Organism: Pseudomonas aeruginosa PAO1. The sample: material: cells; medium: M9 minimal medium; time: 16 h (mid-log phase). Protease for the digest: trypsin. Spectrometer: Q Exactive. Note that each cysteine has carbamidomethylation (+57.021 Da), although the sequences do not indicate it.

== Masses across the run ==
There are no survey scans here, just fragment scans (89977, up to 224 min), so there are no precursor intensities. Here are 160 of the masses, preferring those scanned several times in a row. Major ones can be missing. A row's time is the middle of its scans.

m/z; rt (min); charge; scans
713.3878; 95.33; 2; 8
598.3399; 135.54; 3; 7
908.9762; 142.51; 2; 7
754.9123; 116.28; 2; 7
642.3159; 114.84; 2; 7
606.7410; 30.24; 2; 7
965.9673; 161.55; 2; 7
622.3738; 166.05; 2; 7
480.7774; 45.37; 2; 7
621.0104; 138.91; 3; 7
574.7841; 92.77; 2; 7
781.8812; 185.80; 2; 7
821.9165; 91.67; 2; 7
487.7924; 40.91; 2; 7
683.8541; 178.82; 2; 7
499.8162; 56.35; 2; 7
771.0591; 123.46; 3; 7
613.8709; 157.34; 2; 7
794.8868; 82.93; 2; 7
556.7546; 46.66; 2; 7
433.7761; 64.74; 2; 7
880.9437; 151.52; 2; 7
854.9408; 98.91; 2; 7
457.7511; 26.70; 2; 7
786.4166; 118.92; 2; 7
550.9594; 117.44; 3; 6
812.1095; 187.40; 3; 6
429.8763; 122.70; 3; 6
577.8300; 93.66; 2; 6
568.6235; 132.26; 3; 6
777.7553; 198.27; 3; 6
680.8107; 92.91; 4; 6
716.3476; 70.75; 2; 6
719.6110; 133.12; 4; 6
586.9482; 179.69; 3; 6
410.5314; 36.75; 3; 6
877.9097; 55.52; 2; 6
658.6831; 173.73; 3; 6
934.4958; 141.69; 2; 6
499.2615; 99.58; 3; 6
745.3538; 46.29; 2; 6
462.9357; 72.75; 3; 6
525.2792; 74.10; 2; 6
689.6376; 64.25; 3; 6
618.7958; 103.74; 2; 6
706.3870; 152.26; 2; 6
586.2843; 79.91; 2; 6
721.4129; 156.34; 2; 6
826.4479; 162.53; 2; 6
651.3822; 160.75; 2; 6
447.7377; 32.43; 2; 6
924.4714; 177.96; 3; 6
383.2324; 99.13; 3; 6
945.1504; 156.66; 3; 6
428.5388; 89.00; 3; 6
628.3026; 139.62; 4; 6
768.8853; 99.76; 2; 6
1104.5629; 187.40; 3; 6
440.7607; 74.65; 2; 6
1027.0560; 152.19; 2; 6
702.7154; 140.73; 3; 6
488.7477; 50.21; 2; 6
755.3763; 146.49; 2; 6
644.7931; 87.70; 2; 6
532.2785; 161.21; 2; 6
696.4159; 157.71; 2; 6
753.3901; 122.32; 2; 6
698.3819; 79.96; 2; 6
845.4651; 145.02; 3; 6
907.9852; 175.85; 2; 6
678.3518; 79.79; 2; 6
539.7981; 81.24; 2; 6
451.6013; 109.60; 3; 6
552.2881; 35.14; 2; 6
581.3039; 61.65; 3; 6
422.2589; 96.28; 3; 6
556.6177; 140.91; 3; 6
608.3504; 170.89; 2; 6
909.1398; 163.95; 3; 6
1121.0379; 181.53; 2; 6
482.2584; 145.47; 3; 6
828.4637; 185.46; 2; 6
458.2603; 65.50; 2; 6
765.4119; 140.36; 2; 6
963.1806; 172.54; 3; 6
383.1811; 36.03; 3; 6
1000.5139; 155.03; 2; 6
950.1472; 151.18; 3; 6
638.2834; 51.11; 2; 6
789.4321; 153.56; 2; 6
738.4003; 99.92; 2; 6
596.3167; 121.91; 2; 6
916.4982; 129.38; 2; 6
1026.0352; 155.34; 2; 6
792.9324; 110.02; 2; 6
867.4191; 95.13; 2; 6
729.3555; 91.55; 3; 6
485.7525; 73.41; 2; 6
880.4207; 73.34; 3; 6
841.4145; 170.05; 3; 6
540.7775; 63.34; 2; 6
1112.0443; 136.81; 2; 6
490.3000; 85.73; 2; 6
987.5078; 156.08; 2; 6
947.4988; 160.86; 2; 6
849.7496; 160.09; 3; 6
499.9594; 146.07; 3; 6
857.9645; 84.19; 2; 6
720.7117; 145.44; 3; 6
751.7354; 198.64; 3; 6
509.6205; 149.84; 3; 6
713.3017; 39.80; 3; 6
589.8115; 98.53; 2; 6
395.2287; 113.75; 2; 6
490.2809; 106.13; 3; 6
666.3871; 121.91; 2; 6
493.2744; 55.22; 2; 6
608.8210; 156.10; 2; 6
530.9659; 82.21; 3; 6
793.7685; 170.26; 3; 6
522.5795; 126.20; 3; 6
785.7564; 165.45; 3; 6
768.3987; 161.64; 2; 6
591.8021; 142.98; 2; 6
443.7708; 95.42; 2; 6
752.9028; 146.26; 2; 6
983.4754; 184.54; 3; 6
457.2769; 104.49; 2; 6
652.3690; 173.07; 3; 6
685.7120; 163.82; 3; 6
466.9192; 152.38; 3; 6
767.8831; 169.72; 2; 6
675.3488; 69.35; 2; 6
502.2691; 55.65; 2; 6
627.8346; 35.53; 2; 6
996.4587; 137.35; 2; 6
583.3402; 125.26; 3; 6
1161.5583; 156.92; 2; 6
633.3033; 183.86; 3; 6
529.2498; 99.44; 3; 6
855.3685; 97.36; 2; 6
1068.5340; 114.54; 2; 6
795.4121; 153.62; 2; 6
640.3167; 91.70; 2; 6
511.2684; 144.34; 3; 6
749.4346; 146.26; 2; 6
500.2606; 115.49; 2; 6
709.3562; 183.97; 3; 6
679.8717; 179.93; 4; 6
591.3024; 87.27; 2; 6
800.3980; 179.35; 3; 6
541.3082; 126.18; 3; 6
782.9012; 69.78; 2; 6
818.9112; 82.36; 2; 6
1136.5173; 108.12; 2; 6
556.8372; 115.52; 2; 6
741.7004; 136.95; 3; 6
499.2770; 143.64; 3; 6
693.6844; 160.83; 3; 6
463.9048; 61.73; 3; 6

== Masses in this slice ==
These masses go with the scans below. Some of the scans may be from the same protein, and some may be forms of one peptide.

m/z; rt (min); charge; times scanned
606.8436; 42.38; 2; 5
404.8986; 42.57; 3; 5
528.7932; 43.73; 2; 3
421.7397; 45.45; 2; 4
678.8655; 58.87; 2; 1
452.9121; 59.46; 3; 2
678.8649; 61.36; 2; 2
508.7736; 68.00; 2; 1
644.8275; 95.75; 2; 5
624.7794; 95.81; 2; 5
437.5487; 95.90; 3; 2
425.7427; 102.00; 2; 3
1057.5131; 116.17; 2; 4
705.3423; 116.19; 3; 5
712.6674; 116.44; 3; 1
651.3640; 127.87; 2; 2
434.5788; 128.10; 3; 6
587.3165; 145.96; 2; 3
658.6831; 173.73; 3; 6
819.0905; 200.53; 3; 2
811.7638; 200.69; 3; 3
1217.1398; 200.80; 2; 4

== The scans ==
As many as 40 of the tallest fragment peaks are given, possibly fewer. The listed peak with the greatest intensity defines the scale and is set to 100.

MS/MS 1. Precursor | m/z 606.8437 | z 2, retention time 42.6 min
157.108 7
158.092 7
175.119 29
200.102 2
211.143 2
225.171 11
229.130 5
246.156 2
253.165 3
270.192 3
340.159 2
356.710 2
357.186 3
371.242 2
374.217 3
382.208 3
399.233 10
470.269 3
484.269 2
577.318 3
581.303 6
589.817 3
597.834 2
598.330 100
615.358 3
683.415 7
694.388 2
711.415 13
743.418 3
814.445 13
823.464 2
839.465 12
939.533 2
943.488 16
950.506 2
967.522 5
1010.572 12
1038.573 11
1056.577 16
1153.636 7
Sequences that fit:
1. RLEAQLQQAR (confident)
Fragment ions: 175.119 (y1), 246.156 (y2), 374.217 (y3), 615.358 (y5), 743.418 (y6), 814.445 (y7), 943.488 (y8), 1056.577 (y9), 270.192 (b2), 399.233 (b3), 470.269 (b4), 598.330 (b5), 711.415 (b6), 839.465 (b7), 967.522 (b8), 484.269 (b8^2), 1038.573 (b9), 157.108 (y1-H2O), 158.092 (y1-NH3), 229.130 (y2-NH3), 357.186 (y3-NH3), 253.165 (b2-NH3), 382.208 (b3-NH3), 581.303 (b5-NH3), 694.388 (b6-NH3), 950.506 (b8-NH3), 371.242 (a3), 683.415 (a6), 939.533 (a8), 1010.572 (a9), 597.834 (parent-H2O^2), 200.102 (AQ internal)

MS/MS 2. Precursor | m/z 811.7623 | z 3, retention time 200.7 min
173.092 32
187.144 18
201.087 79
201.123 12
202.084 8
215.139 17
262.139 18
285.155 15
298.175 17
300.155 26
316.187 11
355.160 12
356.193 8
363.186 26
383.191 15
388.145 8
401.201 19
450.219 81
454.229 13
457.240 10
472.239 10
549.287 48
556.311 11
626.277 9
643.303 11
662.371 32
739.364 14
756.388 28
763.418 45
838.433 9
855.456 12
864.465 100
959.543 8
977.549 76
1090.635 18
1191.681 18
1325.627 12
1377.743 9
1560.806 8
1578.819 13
Sequences that fit:
1. AEVTAGNLVNSGETLLTTLVSTDK (confident)
Fragment ions: 262.139 (y2), 363.186 (y3), 450.219 (y4), 549.287 (y5), 662.371 (y6), 763.418 (y7), 864.465 (y8), 977.549 (y9), 1090.635 (y10), 1191.681 (y11), 1377.743 (y13), 1578.819 (y15), 201.087 (b2), 300.155 (b3), 401.201 (b4), 472.239 (b5), 643.303 (b7), 756.388 (b8), 855.456 (b9), 959.543 (y9-H2O), 1560.806 (y15-H2O), 383.191 (b4-H2O), 454.229 (b5-H2O), 626.277 (b7-NH3), 739.364 (b8-NH3), 838.433 (b9-NH3), 1325.627 (b14-H2O), 173.092 (a2), 187.144 (TL-CO internal), 201.123 (VT internal), 202.084 (NS internal), 215.139 (TL internal), 285.155 (GNL internal), 298.175 (LTT-H2O internal), 316.187 (LTT internal), 356.193 (AGNL internal), 388.145 (NSGE internal)

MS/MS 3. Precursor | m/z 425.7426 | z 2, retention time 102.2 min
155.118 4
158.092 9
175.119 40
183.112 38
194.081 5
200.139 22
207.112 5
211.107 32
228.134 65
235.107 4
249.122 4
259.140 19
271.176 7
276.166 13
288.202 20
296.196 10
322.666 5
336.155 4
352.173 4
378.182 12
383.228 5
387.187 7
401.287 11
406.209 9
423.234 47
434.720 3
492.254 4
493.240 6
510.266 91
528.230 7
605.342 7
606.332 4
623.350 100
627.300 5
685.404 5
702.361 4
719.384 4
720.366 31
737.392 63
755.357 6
Sequences that fit:
1. LNLSFTR (confident)
Fragment ions: 175.119 (y1), 276.166 (y2), 423.234 (y3), 510.266 (y4), 623.350 (y5), 737.392 (y6), 228.134 (b2), 158.092 (y1-NH3), 259.140 (y2-NH3), 406.209 (y3-NH3), 492.254 (y4-H2O), 493.240 (y4-NH3), 605.342 (y5-H2O), 719.384 (y6-H2O), 720.366 (y6-NH3), 211.107 (b2-NH3), 200.139 (a2), 207.112 (SF-CO internal), 235.107 (SF internal), 249.122 (FT internal), 336.155 (SFT internal)

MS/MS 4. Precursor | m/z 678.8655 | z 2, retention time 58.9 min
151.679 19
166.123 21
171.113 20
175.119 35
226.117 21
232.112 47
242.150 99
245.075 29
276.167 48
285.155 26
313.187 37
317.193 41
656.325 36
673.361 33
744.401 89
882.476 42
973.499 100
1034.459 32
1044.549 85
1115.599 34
Sequences that fit:
1. AAVAATQAQLDAAR (confident)
Fragment ions: 175.119 (y1), 317.193 (y3), 673.361 (y6), 744.401 (y7), 973.499 (y9), 1044.549 (y10), 242.150 (b3), 313.187 (b4), 171.113 (AV internal)

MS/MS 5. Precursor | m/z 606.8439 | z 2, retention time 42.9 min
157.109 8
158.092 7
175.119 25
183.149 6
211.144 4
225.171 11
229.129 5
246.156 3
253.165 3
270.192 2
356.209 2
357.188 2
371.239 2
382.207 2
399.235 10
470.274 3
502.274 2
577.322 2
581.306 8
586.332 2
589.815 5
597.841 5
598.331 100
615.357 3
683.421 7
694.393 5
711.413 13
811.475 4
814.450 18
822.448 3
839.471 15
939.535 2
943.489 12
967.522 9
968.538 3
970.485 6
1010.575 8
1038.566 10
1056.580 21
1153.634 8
The same precursor as scan 1 and at about the same time. The peaks in common include scan 1's b8, b9, y1, y2, y5, y7, y8 and y9.
Sequences that fit:
1. RLEAQLQQAR (confident)
Fragment ions: 175.119 (y1), 246.156 (y2), 502.274 (y4), 615.357 (y5), 814.450 (y7), 943.489 (y8), 1056.580 (y9), 270.192 (b2), 399.235 (b3), 470.274 (b4), 598.331 (b5), 711.413 (b6), 356.209 (b6^2), 839.471 (b7), 967.522 (b8), 1038.566 (b9), 157.109 (y1-H2O), 158.092 (y1-NH3), 229.129 (y2-NH3), 357.188 (y3-NH3), 253.165 (b2-NH3), 382.207 (b3-NH3), 581.306 (b5-NH3), 694.393 (b6-NH3), 822.448 (b7-NH3), 371.239 (a3), 683.421 (a6), 811.475 (a7), 939.535 (a8), 1010.575 (a9), 597.841 (parent-H2O^2)

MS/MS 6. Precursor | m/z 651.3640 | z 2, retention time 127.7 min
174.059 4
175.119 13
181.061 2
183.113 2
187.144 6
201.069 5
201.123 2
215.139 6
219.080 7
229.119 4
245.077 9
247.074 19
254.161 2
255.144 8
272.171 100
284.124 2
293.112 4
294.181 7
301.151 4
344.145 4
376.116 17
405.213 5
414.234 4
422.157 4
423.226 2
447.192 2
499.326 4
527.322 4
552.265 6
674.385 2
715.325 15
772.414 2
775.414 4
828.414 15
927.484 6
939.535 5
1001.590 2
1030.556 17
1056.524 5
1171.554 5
Sequences that fit:
1. KGDLLFQIDPR (confident)
Fragment ions: 175.119 (y1), 272.171 (y2), 775.414 (y6), 301.151 (b3), 414.234 (b4), 527.322 (b5), 674.385 (b6), 1030.556 (b9), 254.161 (y2-H2O), 255.144 (y2-NH3), 284.124 (b3-NH3), 499.326 (a5), 201.123 (DL-CO internal), 229.119 (DL internal)

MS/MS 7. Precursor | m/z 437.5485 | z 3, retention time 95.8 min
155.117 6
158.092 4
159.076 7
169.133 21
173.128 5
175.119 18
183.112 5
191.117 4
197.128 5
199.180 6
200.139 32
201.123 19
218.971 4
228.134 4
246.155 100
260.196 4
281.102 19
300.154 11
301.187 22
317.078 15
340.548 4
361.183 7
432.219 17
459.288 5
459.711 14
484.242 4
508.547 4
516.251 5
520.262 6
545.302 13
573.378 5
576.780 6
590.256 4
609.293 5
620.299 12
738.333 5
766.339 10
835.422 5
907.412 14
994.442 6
Sequences that fit:
1. ASNAISAELADAR + a sodium ion in place of a proton (+21.982 Da) (site open) (fairly confident)
Fragment ions: 175.119 (y1), 246.155 (y2), 361.183 (y3), 432.219 (y4), 545.302 (y5), 484.242 (y9^2), 576.780 (y11^2), 620.299 (y12^2), 159.076 (b2), 766.339 (b8), 158.092 (y1-NH3), 738.333 (a8), 173.128 (IS-CO internal), 183.112 (IS-H2O internal), 201.123 (IS internal), 300.154 (LAD internal)

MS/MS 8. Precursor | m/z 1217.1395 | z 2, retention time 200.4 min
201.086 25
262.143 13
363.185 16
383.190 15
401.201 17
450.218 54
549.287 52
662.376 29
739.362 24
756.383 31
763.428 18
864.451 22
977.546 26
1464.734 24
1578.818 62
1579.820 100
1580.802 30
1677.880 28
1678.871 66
The same neutral mass as scan 2, in a different charge state and at about the same time. The peaks in common include that scan's y3, y4, y5, y6, y7, y8, y9 and y15.
Sequences that fit:
1. AEVTAGNLVNSGETLLTTLVSTDK (confident)
Fragment ions: 262.143 (y2), 363.185 (y3), 450.218 (y4), 549.287 (y5), 662.376 (y6), 763.428 (y7), 864.451 (y8), 977.546 (y9), 1578.818 (y15), 1677.880 (y16), 201.086 (b2), 401.201 (b4), 756.383 (b8), 383.190 (b4-H2O), 739.362 (b8-NH3), 1579.820 (y15 M+1)

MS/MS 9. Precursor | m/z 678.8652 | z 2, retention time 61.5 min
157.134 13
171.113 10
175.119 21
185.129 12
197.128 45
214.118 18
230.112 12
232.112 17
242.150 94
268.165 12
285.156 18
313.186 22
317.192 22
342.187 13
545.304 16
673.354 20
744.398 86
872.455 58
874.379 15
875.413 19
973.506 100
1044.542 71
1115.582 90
Same precursor as scan 4, but 3 min later. Shared peaks include that scan's b3, b4, y1, y3, y6, y7, y9 and y10.
Sequences that fit:
1. AAVAATQAQLDAAR (confident)
Fragment ions: 175.119 (y1), 317.192 (y3), 545.304 (y5), 673.354 (y6), 744.398 (y7), 872.455 (y8), 973.506 (y9), 1044.542 (y10), 1115.582 (y11), 242.150 (b3), 313.186 (b4), 171.113 (AV internal), 230.112 (TQ internal)

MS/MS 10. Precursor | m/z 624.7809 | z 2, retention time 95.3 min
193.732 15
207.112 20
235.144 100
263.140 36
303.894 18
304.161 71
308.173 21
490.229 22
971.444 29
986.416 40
Sequences that fit:
1. VYAYFDADER (fairly confident)
Fragment ions: 304.161 (y2), 490.229 (y4), 986.416 (y8), 263.140 (b2), 235.144 (a2)

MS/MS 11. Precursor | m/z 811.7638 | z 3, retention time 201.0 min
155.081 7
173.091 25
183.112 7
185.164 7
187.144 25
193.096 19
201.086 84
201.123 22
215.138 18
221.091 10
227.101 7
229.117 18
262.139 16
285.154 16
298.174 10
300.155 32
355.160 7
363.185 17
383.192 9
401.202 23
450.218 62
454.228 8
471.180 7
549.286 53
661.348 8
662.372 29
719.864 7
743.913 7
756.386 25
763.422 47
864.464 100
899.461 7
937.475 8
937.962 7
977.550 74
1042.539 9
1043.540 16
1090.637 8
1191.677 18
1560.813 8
The same precursor as scan 2 and at about the same time. Recurring here: that scan's y4, y5, y6, y7, y8, y9, y10 and y11.
Sequences that fit:
1. AEVTAGNLVNSGETLLTTLVSTDK (confident)
Fragment ions: 262.139 (y2), 363.185 (y3), 450.218 (y4), 549.286 (y5), 662.372 (y6), 763.422 (y7), 864.464 (y8), 977.550 (y9), 1090.637 (y10), 1191.677 (y11), 201.086 (b2), 300.155 (b3), 401.202 (b4), 756.386 (b8), 1560.813 (y15-H2O), 383.192 (b4-H2O), 454.228 (b5-H2O), 173.091 (a2), 183.112 (VT-H2O internal), 187.144 (TL-CO internal), 201.123 (VT internal), 215.138 (TL internal), 229.117 (EV internal), 285.154 (GNL internal)

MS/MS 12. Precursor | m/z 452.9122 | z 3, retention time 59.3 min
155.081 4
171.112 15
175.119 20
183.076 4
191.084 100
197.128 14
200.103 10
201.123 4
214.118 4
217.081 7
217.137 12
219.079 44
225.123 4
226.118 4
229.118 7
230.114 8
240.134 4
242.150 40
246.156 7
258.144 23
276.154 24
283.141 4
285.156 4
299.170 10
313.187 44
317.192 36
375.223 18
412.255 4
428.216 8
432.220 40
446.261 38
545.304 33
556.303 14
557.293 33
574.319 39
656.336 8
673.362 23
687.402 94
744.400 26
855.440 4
The same neutral mass as scan 9, in a different charge state, but 2 min earlier. Recurring here: scan 9's b3, b4, y1, y3, y5, y6 and y7.
Sequences that fit:
1. AAVAATQAQLDAAR (confident)
Fragment ions: 175.119 (y1), 246.156 (y2), 317.192 (y3), 432.220 (y4), 545.304 (y5), 673.362 (y6), 744.400 (y7), 242.150 (b3), 313.187 (b4), 656.336 (y6-NH3), 428.216 (y8-NH3^2)
Apparently also in the isolation window: SMIQAVEK (2+), giving 219.079 (b2), 276.154 (y2), 375.223 (y3), 446.261 (y4), 574.319 (y5), 687.402 (y6)

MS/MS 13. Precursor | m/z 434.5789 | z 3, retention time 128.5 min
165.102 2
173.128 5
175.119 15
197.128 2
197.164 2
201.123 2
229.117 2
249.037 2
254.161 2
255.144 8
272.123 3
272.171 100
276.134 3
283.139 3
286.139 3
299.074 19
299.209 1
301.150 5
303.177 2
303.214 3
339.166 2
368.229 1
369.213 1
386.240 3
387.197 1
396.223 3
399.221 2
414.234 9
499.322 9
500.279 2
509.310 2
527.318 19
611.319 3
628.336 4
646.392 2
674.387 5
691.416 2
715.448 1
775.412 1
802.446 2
The same neutral mass as scan 6, at another charge. The peaks in common include that scan's b3, b4, b5, b6, y1, y2 and y6.
Sequences that fit:
1. KGDLLFQIDPR (confident)
Fragment ions: 175.119 (y1), 272.171 (y2), 387.197 (y3), 500.279 (y4), 628.336 (y5), 775.412 (y6), 301.150 (b3), 414.234 (b4), 527.318 (b5), 674.387 (b6), 802.446 (b7), 254.161 (y2-H2O), 255.144 (y2-NH3), 611.319 (y5-NH3), 283.139 (b3-H2O), 396.223 (b4-H2O), 509.310 (b5-H2O), 386.240 (a4), 499.322 (a5), 646.392 (a6), 201.123 (DL-CO internal), 229.117 (DL internal), 276.134 (FQ internal), 286.139 (GDL internal), 399.221 (GDLL internal)

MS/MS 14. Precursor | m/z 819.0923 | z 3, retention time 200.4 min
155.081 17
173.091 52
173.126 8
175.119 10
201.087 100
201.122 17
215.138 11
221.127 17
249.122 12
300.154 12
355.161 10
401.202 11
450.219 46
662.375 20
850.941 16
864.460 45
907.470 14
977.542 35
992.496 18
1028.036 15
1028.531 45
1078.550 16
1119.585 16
Sequences that fit:
1. AEVTAGNLVNSGETLLTTLVSTDK with a sodium ion in place of a proton (+21.982 Da); the site is not settled (tentative)
Fragment ions: 450.219 (y4), 662.375 (y6), 864.460 (y8), 977.542 (y9), 992.496 (y19^2), 1028.036 (y20^2), 1078.550 (y21^2), 201.087 (b2), 300.154 (b3), 401.202 (b4), 1119.585 (y22-NH3^2), 173.091 (a2), 173.126 (VT-CO internal), 201.122 (VT internal), 215.138 (TL internal)

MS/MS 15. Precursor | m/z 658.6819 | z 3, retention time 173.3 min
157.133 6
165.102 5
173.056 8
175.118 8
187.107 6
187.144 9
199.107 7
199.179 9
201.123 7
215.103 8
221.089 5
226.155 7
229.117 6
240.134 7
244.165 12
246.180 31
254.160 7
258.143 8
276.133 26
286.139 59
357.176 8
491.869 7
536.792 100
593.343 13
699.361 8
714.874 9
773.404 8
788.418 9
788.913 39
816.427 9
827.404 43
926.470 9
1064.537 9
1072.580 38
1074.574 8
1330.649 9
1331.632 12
Sequences that fit:
1. GDLLFQIDPRPFEAEVK (fairly confident)
Fragment ions: 246.180 (y2), 1072.580 (y9), 536.792 (y9^2), 714.874 (y12^2), 788.418 (y13^2), 173.056 (b2), 286.139 (b3), 258.143 (a3), 201.123 (DL-CO internal), 229.117 (DL internal), 254.160 (PR internal), 276.133 (FQ internal), 357.176 (QID internal)

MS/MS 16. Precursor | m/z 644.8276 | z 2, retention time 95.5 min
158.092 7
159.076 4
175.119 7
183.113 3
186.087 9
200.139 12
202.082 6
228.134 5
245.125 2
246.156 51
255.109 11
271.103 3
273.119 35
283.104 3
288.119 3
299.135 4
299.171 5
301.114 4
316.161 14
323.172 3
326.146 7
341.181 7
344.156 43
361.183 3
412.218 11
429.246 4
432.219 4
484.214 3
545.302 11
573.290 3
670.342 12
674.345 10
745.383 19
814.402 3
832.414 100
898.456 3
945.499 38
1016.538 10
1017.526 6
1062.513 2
Compared with scan 7, this peptide measures about 21.98 Da lighter. Shared peaks include that scan's b2, y1, y2, y3, y4 and y5.
Sequences that fit:
1. ASNAISAELADAR (confident)
Fragment ions: 175.119 (y1), 246.156 (y2), 361.183 (y3), 432.219 (y4), 545.302 (y5), 674.345 (y6), 745.383 (y7), 832.414 (y8), 945.499 (y9), 1016.538 (y10), 159.076 (b2), 273.119 (b3), 344.156 (b4), 158.092 (y1-NH3), 814.402 (y8-H2O), 255.109 (b3-H2O), 326.146 (b4-H2O), 245.125 (a3), 316.161 (a4), 186.087 (NA internal), 202.082 (SN internal), 288.119 (SAE internal), 299.171 (NAI internal)

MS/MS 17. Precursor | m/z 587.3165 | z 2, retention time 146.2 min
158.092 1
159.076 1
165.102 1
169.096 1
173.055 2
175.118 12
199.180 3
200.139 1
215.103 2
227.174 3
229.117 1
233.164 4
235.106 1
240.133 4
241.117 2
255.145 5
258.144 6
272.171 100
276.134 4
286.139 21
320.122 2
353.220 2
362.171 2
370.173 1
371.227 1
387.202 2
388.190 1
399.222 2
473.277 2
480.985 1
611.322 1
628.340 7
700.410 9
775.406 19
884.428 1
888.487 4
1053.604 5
Compared with scan 6, the neutral mass is about 128.10 Da lighter. Shared peaks include that scan's y1, y2 and y6. Moved by the same mass: that scan's b3 to 173.055 (b2 here), b4 to 286.139 (b3 here), b5 to 399.222 (b4 here).
Sequences that fit:
1. GDLLFQIDPR (confident)
Fragment ions: 175.118 (y1), 272.171 (y2), 387.202 (y3), 628.340 (y5), 775.406 (y6), 888.487 (y7), 173.055 (b2), 286.139 (b3), 399.222 (b4), 158.092 (y1-NH3), 255.145 (y2-NH3), 370.173 (y3-NH3), 258.144 (a3), 371.227 (a4), 199.180 (LL-CO internal), 227.174 (LL internal), 229.117 (DL internal), 276.134 (FQ internal)

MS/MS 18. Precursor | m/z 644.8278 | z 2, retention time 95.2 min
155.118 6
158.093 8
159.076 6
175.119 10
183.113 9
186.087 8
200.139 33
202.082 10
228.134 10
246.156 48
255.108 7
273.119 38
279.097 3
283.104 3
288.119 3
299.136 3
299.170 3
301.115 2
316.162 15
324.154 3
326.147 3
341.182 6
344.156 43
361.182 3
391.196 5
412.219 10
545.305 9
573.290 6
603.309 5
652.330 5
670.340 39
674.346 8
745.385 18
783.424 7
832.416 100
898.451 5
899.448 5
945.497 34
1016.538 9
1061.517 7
The same precursor as scan 16 and at about the same time. The peaks in common include that scan's y2, y3, y5, y6, y7, y8, y9 and y10.
Sequences that fit:
1. ASNAISAELADAR (confident)
Fragment ions: 175.119 (y1), 246.156 (y2), 361.182 (y3), 545.305 (y5), 674.346 (y6), 745.385 (y7), 832.416 (y8), 945.497 (y9), 1016.538 (y10), 159.076 (b2), 273.119 (b3), 344.156 (b4), 158.093 (y1-NH3), 255.108 (b3-H2O), 326.147 (b4-H2O), 316.162 (a4), 186.087 (NA internal), 202.082 (SN internal), 288.119 (SAE internal), 299.170 (NAI internal)
Apparently also in the isolation window: NLYDLPPEEAK (2+), giving 228.134 (b2), 391.196 (b3), 573.290 (y5), 670.340 (y6), 783.424 (y7), 898.451 (y8), 1061.517 (y9)

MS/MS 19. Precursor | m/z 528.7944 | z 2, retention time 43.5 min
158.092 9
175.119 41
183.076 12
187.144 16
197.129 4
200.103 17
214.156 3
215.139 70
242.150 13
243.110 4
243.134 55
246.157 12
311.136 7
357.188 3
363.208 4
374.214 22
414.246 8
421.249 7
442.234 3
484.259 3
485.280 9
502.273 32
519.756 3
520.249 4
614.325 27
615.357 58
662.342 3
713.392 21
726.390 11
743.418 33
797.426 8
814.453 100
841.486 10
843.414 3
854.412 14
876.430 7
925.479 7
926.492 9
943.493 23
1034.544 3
Relative to scan 1, this peptide measures about 156.10 Da lighter. The peaks in common include that scan's y1, y2, y3, y5, y6, y7 and y8. Shifted by that mass: scan 1's b3 to 243.134 (b2 here), b5 to 442.234 (b4 here).
Sequences that fit:
1. LEAQLQQAR (confident)
Fragment ions: 175.119 (y1), 246.157 (y2), 374.214 (y3), 502.273 (y4), 615.357 (y5), 743.418 (y6), 814.453 (y7), 943.493 (y8), 243.134 (b2), 442.234 (b4), 158.092 (y1-NH3), 357.188 (y3-NH3), 484.259 (y4-H2O), 726.390 (y6-NH3), 797.426 (y7-NH3), 925.479 (y8-H2O), 215.139 (a2), 200.103 (AQ internal), 214.156 (QL-CO internal), 242.150 (QL internal)

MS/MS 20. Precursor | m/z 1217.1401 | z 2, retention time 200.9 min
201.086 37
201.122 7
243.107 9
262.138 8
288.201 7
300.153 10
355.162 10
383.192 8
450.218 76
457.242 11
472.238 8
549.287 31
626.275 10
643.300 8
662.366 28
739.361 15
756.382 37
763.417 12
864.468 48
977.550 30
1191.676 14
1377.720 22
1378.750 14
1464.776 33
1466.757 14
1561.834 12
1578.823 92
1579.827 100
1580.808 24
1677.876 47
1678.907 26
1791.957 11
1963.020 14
The same neutral mass as scan 2, in a different charge state and at about the same time. Shared peaks include that scan's y5, y6, y7, y8, y9, y11, y13 and y15.
Sequences that fit:
1. AEVTAGNLVNSGETLLTTLVSTDK (confident)
Fragment ions: 262.138 (y2), 450.218 (y4), 549.287 (y5), 662.366 (y6), 763.417 (y7), 864.468 (y8), 977.550 (y9), 1191.676 (y11), 1377.720 (y13), 1464.776 (y14), 1578.823 (y15), 1677.876 (y16), 201.086 (b2), 300.153 (b3), 472.238 (b5), 643.300 (b7), 756.382 (b8), 383.192 (b4-H2O), 626.275 (b7-NH3), 739.361 (b8-NH3), 201.122 (VT internal), 243.107 (AGN internal), 1579.827 (y15 M+1)

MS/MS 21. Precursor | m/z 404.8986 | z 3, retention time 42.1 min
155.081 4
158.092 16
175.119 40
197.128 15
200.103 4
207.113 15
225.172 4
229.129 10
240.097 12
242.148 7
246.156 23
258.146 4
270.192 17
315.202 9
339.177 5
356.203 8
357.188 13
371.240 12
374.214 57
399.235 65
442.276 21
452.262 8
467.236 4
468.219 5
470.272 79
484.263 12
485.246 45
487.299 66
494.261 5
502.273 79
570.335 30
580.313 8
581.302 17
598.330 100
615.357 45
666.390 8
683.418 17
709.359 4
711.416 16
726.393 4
Same neutral mass as scan 5, in a different charge state. The peaks in common include scan 5's b3, b4, b5, b6, y1, y2, y4 and y5.
Sequences that fit:
1. RLEAQLQQAR (confident)
Fragment ions: 175.119 (y1), 246.156 (y2), 374.214 (y3), 502.273 (y4), 615.357 (y5), 270.192 (b2), 399.235 (b3), 470.272 (b4), 598.330 (b5), 711.416 (b6), 158.092 (y1-NH3), 229.129 (y2-NH3), 356.203 (y3-H2O), 357.188 (y3-NH3), 484.263 (y4-H2O), 485.246 (y4-NH3), 726.393 (y6-NH3), 452.262 (b4-H2O), 581.302 (b5-NH3), 371.240 (a3), 442.276 (a4), 570.335 (a5), 683.418 (a6), 200.103 (AQ internal), 242.148 (QL internal)

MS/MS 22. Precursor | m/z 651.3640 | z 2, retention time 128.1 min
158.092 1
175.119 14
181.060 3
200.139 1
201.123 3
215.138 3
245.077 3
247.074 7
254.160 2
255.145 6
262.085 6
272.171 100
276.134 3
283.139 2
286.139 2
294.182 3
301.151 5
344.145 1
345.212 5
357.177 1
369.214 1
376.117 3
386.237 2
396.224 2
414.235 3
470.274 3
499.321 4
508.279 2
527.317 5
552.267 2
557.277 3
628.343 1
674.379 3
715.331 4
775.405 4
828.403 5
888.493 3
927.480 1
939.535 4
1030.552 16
The same precursor as scan 6 and at about the same time. Shared peaks include that scan's b3, b4, b5, b6, b9, y1, y2 and y6.
Sequences that fit:
1. KGDLLFQIDPR (confident)
Fragment ions: 175.119 (y1), 272.171 (y2), 628.343 (y5), 775.405 (y6), 888.493 (y7), 301.151 (b3), 414.235 (b4), 527.317 (b5), 674.379 (b6), 1030.552 (b9), 158.092 (y1-NH3), 254.160 (y2-H2O), 255.145 (y2-NH3), 283.139 (b3-H2O), 396.224 (b4-H2O), 386.237 (a4), 499.321 (a5), 276.134 (FQ internal), 286.139 (GDL internal), 357.177 (QID internal)

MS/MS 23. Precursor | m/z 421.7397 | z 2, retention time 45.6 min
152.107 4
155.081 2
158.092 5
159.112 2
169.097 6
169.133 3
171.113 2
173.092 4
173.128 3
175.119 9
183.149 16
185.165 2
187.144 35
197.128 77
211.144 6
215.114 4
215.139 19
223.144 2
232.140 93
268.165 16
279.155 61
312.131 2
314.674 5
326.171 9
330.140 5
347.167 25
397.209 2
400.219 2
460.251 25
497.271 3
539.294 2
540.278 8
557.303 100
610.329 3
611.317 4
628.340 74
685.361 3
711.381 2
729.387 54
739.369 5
Sequences that fit:
1. ITAPIDGR (confident)
Fragment ions: 175.119 (y1), 232.140 (y2), 347.167 (y3), 460.251 (y4), 557.303 (y5), 279.155 (y5^2), 628.340 (y6), 314.674 (y6^2), 729.387 (y7), 215.139 (b2), 158.092 (y1-NH3), 215.114 (y2-NH3), 330.140 (y3-NH3), 539.294 (y5-H2O), 540.278 (y5-NH3), 610.329 (y6-H2O), 611.317 (y6-NH3), 711.381 (y7-H2O), 197.128 (b2-H2O), 268.165 (b3-H2O), 187.144 (a2), 155.081 (TA-H2O internal), 169.097 (AP internal), 173.092 (TA internal), 183.149 (PI-CO internal), 211.144 (PI internal), 326.171 (PID internal), 397.209 (APID internal)

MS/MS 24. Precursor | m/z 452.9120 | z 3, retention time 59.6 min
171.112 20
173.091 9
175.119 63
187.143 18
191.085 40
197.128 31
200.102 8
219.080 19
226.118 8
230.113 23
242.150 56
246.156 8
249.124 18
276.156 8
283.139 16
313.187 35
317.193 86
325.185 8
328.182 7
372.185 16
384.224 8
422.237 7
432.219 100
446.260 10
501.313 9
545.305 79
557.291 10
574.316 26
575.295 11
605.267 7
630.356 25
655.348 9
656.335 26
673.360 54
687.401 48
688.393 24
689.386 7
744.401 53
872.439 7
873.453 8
Same precursor as scan 12 and at about the same time. The peaks in common include that scan's b4, y1, y2, y3, y4, y5, y6 and y7.
Sequences that fit:
1. AAVAATQAQLDAAR (confident)
Fragment ions: 175.119 (y1), 246.156 (y2), 317.193 (y3), 432.219 (y4), 545.305 (y5), 673.360 (y6), 744.401 (y7), 242.150 (b3), 313.187 (b4), 384.224 (b5), 655.348 (y6-H2O), 656.335 (y6-NH3), 328.182 (y6-H2O^2), 171.112 (AV internal), 173.091 (AT internal), 200.102 (QA internal), 230.113 (TQ internal), 372.185 (AATQ internal)

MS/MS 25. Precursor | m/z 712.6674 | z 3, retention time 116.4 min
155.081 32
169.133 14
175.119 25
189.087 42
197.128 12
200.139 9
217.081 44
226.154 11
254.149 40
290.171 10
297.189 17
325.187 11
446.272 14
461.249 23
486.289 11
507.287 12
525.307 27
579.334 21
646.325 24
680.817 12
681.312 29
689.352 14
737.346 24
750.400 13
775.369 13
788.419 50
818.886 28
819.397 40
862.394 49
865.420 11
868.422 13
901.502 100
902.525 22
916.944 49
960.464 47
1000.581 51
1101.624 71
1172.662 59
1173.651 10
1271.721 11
Sequences that fit:
1. SESPVYLGLSSEDGNPHLGR + a sodium ion in place of a proton (+21.982 Da) (site open) (fairly confident)
Fragment ions: 175.119 (y1), 579.334 (y5), 290.171 (y5^2), 750.400 (y7), 865.420 (y8), 680.817 (y13^2), 737.346 (y14^2), 818.886 (y15^2), 868.422 (y16^2), 916.944 (y17^2), 960.464 (y18^2), 217.081 (b2), 189.087 (a2)

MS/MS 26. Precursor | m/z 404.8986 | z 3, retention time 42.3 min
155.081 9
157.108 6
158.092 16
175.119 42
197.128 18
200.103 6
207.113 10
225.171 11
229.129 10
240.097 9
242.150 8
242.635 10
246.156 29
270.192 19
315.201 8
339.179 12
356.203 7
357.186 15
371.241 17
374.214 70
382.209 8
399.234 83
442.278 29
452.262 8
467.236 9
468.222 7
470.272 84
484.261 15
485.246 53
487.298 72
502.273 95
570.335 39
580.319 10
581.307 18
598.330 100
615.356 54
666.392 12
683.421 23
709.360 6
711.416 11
The same precursor as scan 21 and at about the same time. Recurring here: that scan's b4, b5, b6, y1, y2, y3, y4 and y5.
Sequences that fit:
1. RLEAQLQQAR (confident)
Fragment ions: 175.119 (y1), 246.156 (y2), 374.214 (y3), 502.273 (y4), 615.356 (y5), 270.192 (b2), 399.234 (b3), 470.272 (b4), 598.330 (b5), 711.416 (b6), 157.108 (y1-H2O), 158.092 (y1-NH3), 229.129 (y2-NH3), 356.203 (y3-H2O), 357.186 (y3-NH3), 484.261 (y4-H2O), 485.246 (y4-NH3), 382.209 (b3-NH3), 452.262 (b4-H2O), 580.319 (b5-H2O), 581.307 (b5-NH3), 371.241 (a3), 442.278 (a4), 570.335 (a5), 683.421 (a6), 200.103 (AQ internal), 242.150 (QL internal)

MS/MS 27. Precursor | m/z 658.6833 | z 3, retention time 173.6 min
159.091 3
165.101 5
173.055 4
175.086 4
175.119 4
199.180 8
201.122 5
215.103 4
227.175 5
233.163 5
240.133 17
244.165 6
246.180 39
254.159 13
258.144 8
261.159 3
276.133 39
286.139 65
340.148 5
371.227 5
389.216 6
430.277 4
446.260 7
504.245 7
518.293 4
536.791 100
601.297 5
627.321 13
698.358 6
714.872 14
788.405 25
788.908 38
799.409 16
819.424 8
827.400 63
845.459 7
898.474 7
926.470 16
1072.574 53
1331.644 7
Same precursor as scan 15 and at about the same time. The peaks in common include that scan's b2, b3, y2, y9, y9^2, y12^2 and y13^2.
Sequences that fit:
1. GDLLFQIDPRPFEAEVK (confident)
Fragment ions: 246.180 (y2), 446.260 (y4), 819.424 (y7), 1072.574 (y9), 536.791 (y9^2), 714.872 (y12^2), 788.405 (y13^2), 173.055 (b2), 286.139 (b3), 258.144 (a3), 199.180 (LL-CO internal), 227.175 (LL internal), 233.163 (LF-CO internal), 254.159 (PR internal), 261.159 (LF internal), 276.133 (FQ internal), 389.216 (LFQ internal), 504.245 (FQID internal), 627.321 (PRPFE internal), 698.358 (PRPFEA internal), 788.908 (y13^2 M+1)

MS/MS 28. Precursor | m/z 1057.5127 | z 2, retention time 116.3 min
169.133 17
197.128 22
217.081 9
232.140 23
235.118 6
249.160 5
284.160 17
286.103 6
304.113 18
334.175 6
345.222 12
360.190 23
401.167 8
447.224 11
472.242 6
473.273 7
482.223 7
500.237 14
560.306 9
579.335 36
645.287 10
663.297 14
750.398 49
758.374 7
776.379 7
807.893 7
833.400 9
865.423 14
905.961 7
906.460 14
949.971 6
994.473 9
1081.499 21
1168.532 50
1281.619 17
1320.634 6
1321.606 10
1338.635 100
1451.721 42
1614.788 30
Compared with scan 25, the neutral mass is about 21.97 Da lighter. Recurring here: scan 25's b2, y5, y7 and y8. Moved by the same mass, divided by the ion's charge: scan 25's y15^2 to 807.893, y17^2 to 905.961.
Sequences that fit:
1. SESPVYLGLSSEDGNPHLGR (confident)
Fragment ions: 232.140 (y2), 345.222 (y3), 579.335 (y5), 750.398 (y7), 865.423 (y8), 994.473 (y9), 1081.499 (y10), 1168.532 (y11), 1281.619 (y12), 1338.635 (y13), 1451.721 (y14), 1614.788 (y15), 807.893 (y15^2), 905.961 (y17^2), 217.081 (b2), 304.113 (b3), 401.167 (b4), 500.237 (b5), 663.297 (b6), 776.379 (b7), 833.400 (b8), 1320.634 (y13-H2O), 1321.606 (y13-NH3), 286.103 (b3-H2O), 482.223 (b5-H2O), 645.287 (b6-H2O), 758.374 (b7-H2O), 472.242 (a5), 169.133 (PV-CO internal), 197.128 (PV internal), 235.118 (PH internal), 284.160 (SPV internal), 334.175 (YLG internal), 360.190 (PVY internal), 447.224 (SPVY internal), 473.273 (PVYL internal), 906.460 (y17^2 M+1)

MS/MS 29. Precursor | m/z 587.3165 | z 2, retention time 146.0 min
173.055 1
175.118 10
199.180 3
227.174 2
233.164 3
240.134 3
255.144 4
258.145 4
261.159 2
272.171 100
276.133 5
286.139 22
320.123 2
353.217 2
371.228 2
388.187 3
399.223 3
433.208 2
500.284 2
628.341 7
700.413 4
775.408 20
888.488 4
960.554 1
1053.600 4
Same precursor as scan 17 and at about the same time. The peaks in common include scan 17's b2, b3, b4, y1, y2, y5, y6 and y7.
Sequences that fit:
1. GDLLFQIDPR (confident)
Fragment ions: 175.118 (y1), 272.171 (y2), 500.284 (y4), 628.341 (y5), 775.408 (y6), 888.488 (y7), 173.055 (b2), 286.139 (b3), 399.223 (b4), 255.144 (y2-NH3), 258.145 (a3), 371.228 (a4), 199.180 (LL-CO internal), 227.174 (LL internal), 233.164 (LF-CO internal), 261.159 (LF internal), 276.133 (FQ internal)

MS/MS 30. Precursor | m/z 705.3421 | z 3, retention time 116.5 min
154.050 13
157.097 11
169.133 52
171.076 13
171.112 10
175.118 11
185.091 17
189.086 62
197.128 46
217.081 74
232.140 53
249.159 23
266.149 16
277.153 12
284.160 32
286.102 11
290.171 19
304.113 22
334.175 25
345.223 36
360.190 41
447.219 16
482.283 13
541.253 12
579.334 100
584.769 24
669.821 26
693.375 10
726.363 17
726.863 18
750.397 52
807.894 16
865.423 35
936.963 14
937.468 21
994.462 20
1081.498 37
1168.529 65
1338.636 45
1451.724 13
The same neutral mass as scan 28, in a different charge state and at about the same time. Recurring here: that scan's y7, y8, y9, y10, y11, y13, y14 and y15^2.
Sequences that fit:
1. SESPVYLGLSSEDGNPHLGR (confident)
Fragment ions: 175.118 (y1), 232.140 (y2), 345.223 (y3), 482.283 (y4), 579.334 (y5), 290.171 (y5^2), 693.375 (y6), 750.397 (y7), 865.423 (y8), 994.462 (y9), 1081.498 (y10), 541.253 (y10^2), 1168.529 (y11), 584.769 (y11^2), 1338.636 (y13), 669.821 (y13^2), 1451.724 (y14), 726.363 (y14^2), 807.894 (y15^2), 217.081 (b2), 304.113 (b3), 286.102 (b3-H2O), 189.086 (a2), 157.097 (SP-CO internal), 169.133 (PV-CO internal), 171.112 (LG internal), 185.091 (SP internal), 197.128 (PV internal), 249.159 (YL-CO internal), 266.149 (SPV-H2O internal), 277.153 (YL internal), 284.160 (SPV internal), 334.175 (YLG internal), 360.190 (PVY internal), 447.219 (SPVY internal), 726.863 (y14^2 M+1)

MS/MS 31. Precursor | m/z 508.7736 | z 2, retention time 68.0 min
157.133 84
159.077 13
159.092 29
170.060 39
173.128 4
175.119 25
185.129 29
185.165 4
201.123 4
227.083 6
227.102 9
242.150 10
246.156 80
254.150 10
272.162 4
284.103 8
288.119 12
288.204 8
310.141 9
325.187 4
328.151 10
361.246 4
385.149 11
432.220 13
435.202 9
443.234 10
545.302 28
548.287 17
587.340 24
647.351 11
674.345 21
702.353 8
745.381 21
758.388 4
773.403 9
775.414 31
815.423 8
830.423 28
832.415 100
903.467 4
Compared with scan 16, the neutral mass is about 272.11 Da lighter. The peaks in common include scan 16's y1, y2, y4, y5, y6, y7 and y8.
Sequences that fit:
1. AISAELADAR (confident)
Fragment ions: 175.119 (y1), 246.156 (y2), 432.220 (y4), 545.302 (y5), 674.345 (y6), 745.381 (y7), 832.415 (y8), 185.129 (b2), 272.162 (b3), 254.150 (b3-H2O), 325.187 (b4-H2O), 157.133 (a2), 159.077 (SA internal), 173.128 (IS-CO internal), 201.123 (IS internal), 288.119 (SAE internal)

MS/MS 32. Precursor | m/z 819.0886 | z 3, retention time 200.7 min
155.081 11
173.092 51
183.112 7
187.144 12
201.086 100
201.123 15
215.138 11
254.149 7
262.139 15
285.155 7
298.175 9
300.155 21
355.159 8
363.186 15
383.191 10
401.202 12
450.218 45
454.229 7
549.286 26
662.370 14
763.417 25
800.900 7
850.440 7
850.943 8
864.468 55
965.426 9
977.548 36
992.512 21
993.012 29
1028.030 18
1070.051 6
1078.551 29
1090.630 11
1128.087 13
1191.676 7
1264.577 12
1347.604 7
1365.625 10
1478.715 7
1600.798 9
Compared with scan 11, the neutral mass is about 21.97 Da heavier. Shared peaks include that scan's y4, y5, y6, y7, y8, y9, y10 and y11.
Sequences that fit:
1. AEVTAGNLVNSGETLLTTLVSTDK with a sodium ion in place of a proton (+21.982 Da); the site is not settled (fairly confident)
Fragment ions: 262.139 (y2), 363.186 (y3), 450.218 (y4), 549.286 (y5), 662.370 (y6), 763.417 (y7), 864.468 (y8), 977.548 (y9), 1090.630 (y10), 1191.676 (y11), 1600.798 (y15), 800.900 (y15^2), 850.440 (y16^2), 992.512 (y19^2), 1028.030 (y20^2), 1078.551 (y21^2), 1128.087 (y22^2), 201.086 (b2), 300.155 (b3), 401.202 (b4), 1264.577 (b13), 1365.625 (b14), 1478.715 (b15), 383.191 (b4-H2O), 454.229 (b5-H2O), 1347.604 (b14-H2O), 173.092 (a2), 183.112 (VT-H2O internal), 187.144 (TL-CO internal), 201.123 (VT internal), 215.138 (TL internal), 285.155 (GNL internal), 850.943 (y16^2 M+1), 993.012 (y19^2 M+1)

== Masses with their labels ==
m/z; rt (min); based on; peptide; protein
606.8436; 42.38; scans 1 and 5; RLEAQLQQAR; mexE
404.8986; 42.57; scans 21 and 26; RLEAQLQQAR; mexE
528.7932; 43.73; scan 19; LEAQLQQAR; mexE
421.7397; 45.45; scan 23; ITAPIDGR; mexE
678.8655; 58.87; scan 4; AAVAATQAQLDAAR; mexE
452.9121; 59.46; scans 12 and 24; AAVAATQAQLDAAR; mexE
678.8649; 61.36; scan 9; AAVAATQAQLDAAR; mexE
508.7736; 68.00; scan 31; AISAELADAR; mexE
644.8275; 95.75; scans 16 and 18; ASNAISAELADAR; mexE
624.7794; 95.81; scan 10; VYAYFDADER; mexE
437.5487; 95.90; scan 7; ASNAISAELADAR with a sodium ion in place of a proton (+21.982 Da) (unlocalised); mexE
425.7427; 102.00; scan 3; LNLSFTR; mexE
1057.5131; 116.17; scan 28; SESPVYLGLSSEDGNPHLGR; mexE
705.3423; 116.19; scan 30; SESPVYLGLSSEDGNPHLGR; mexE
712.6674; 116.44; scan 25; SESPVYLGLSSEDGNPHLGR with a sodium ion in place of a proton (+21.982 Da); the site is not settled; mexE
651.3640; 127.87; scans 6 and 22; KGDLLFQIDPR; mexE
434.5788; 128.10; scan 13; KGDLLFQIDPR; mexE
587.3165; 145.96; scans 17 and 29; GDLLFQIDPR; mexE
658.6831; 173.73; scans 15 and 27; GDLLFQIDPRPFEAEVK; mexE
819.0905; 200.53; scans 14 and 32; AEVTAGNLVNSGETLLTTLVSTDK with a sodium ion in place of a proton (+21.982 Da) (unlocalised); mexE
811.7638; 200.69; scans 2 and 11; AEVTAGNLVNSGETLLTTLVSTDK; mexE
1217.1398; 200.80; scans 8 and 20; AEVTAGNLVNSGETLLTTLVSTDK; mexE

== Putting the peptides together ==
- Scans 1, 2, 3, 4, 5, 6, 7, 8, 9, 10, 11, 12, 13, 15, 16, 17, 18, 19, 20, 21, 22, 23, 24, 25, 26, 27, 28, 29, 30, 31 and 32: 13 peptides of Resistance-Nodulation-Cell Division (RND) multidrug efflux membrane fusion protein MexE (mexE, Q9I0Y9). These scans cover residues 88-115, 133-145, 154-182, 186-219 and 237-256 of its 414 residues. Scan 14 may belong here too.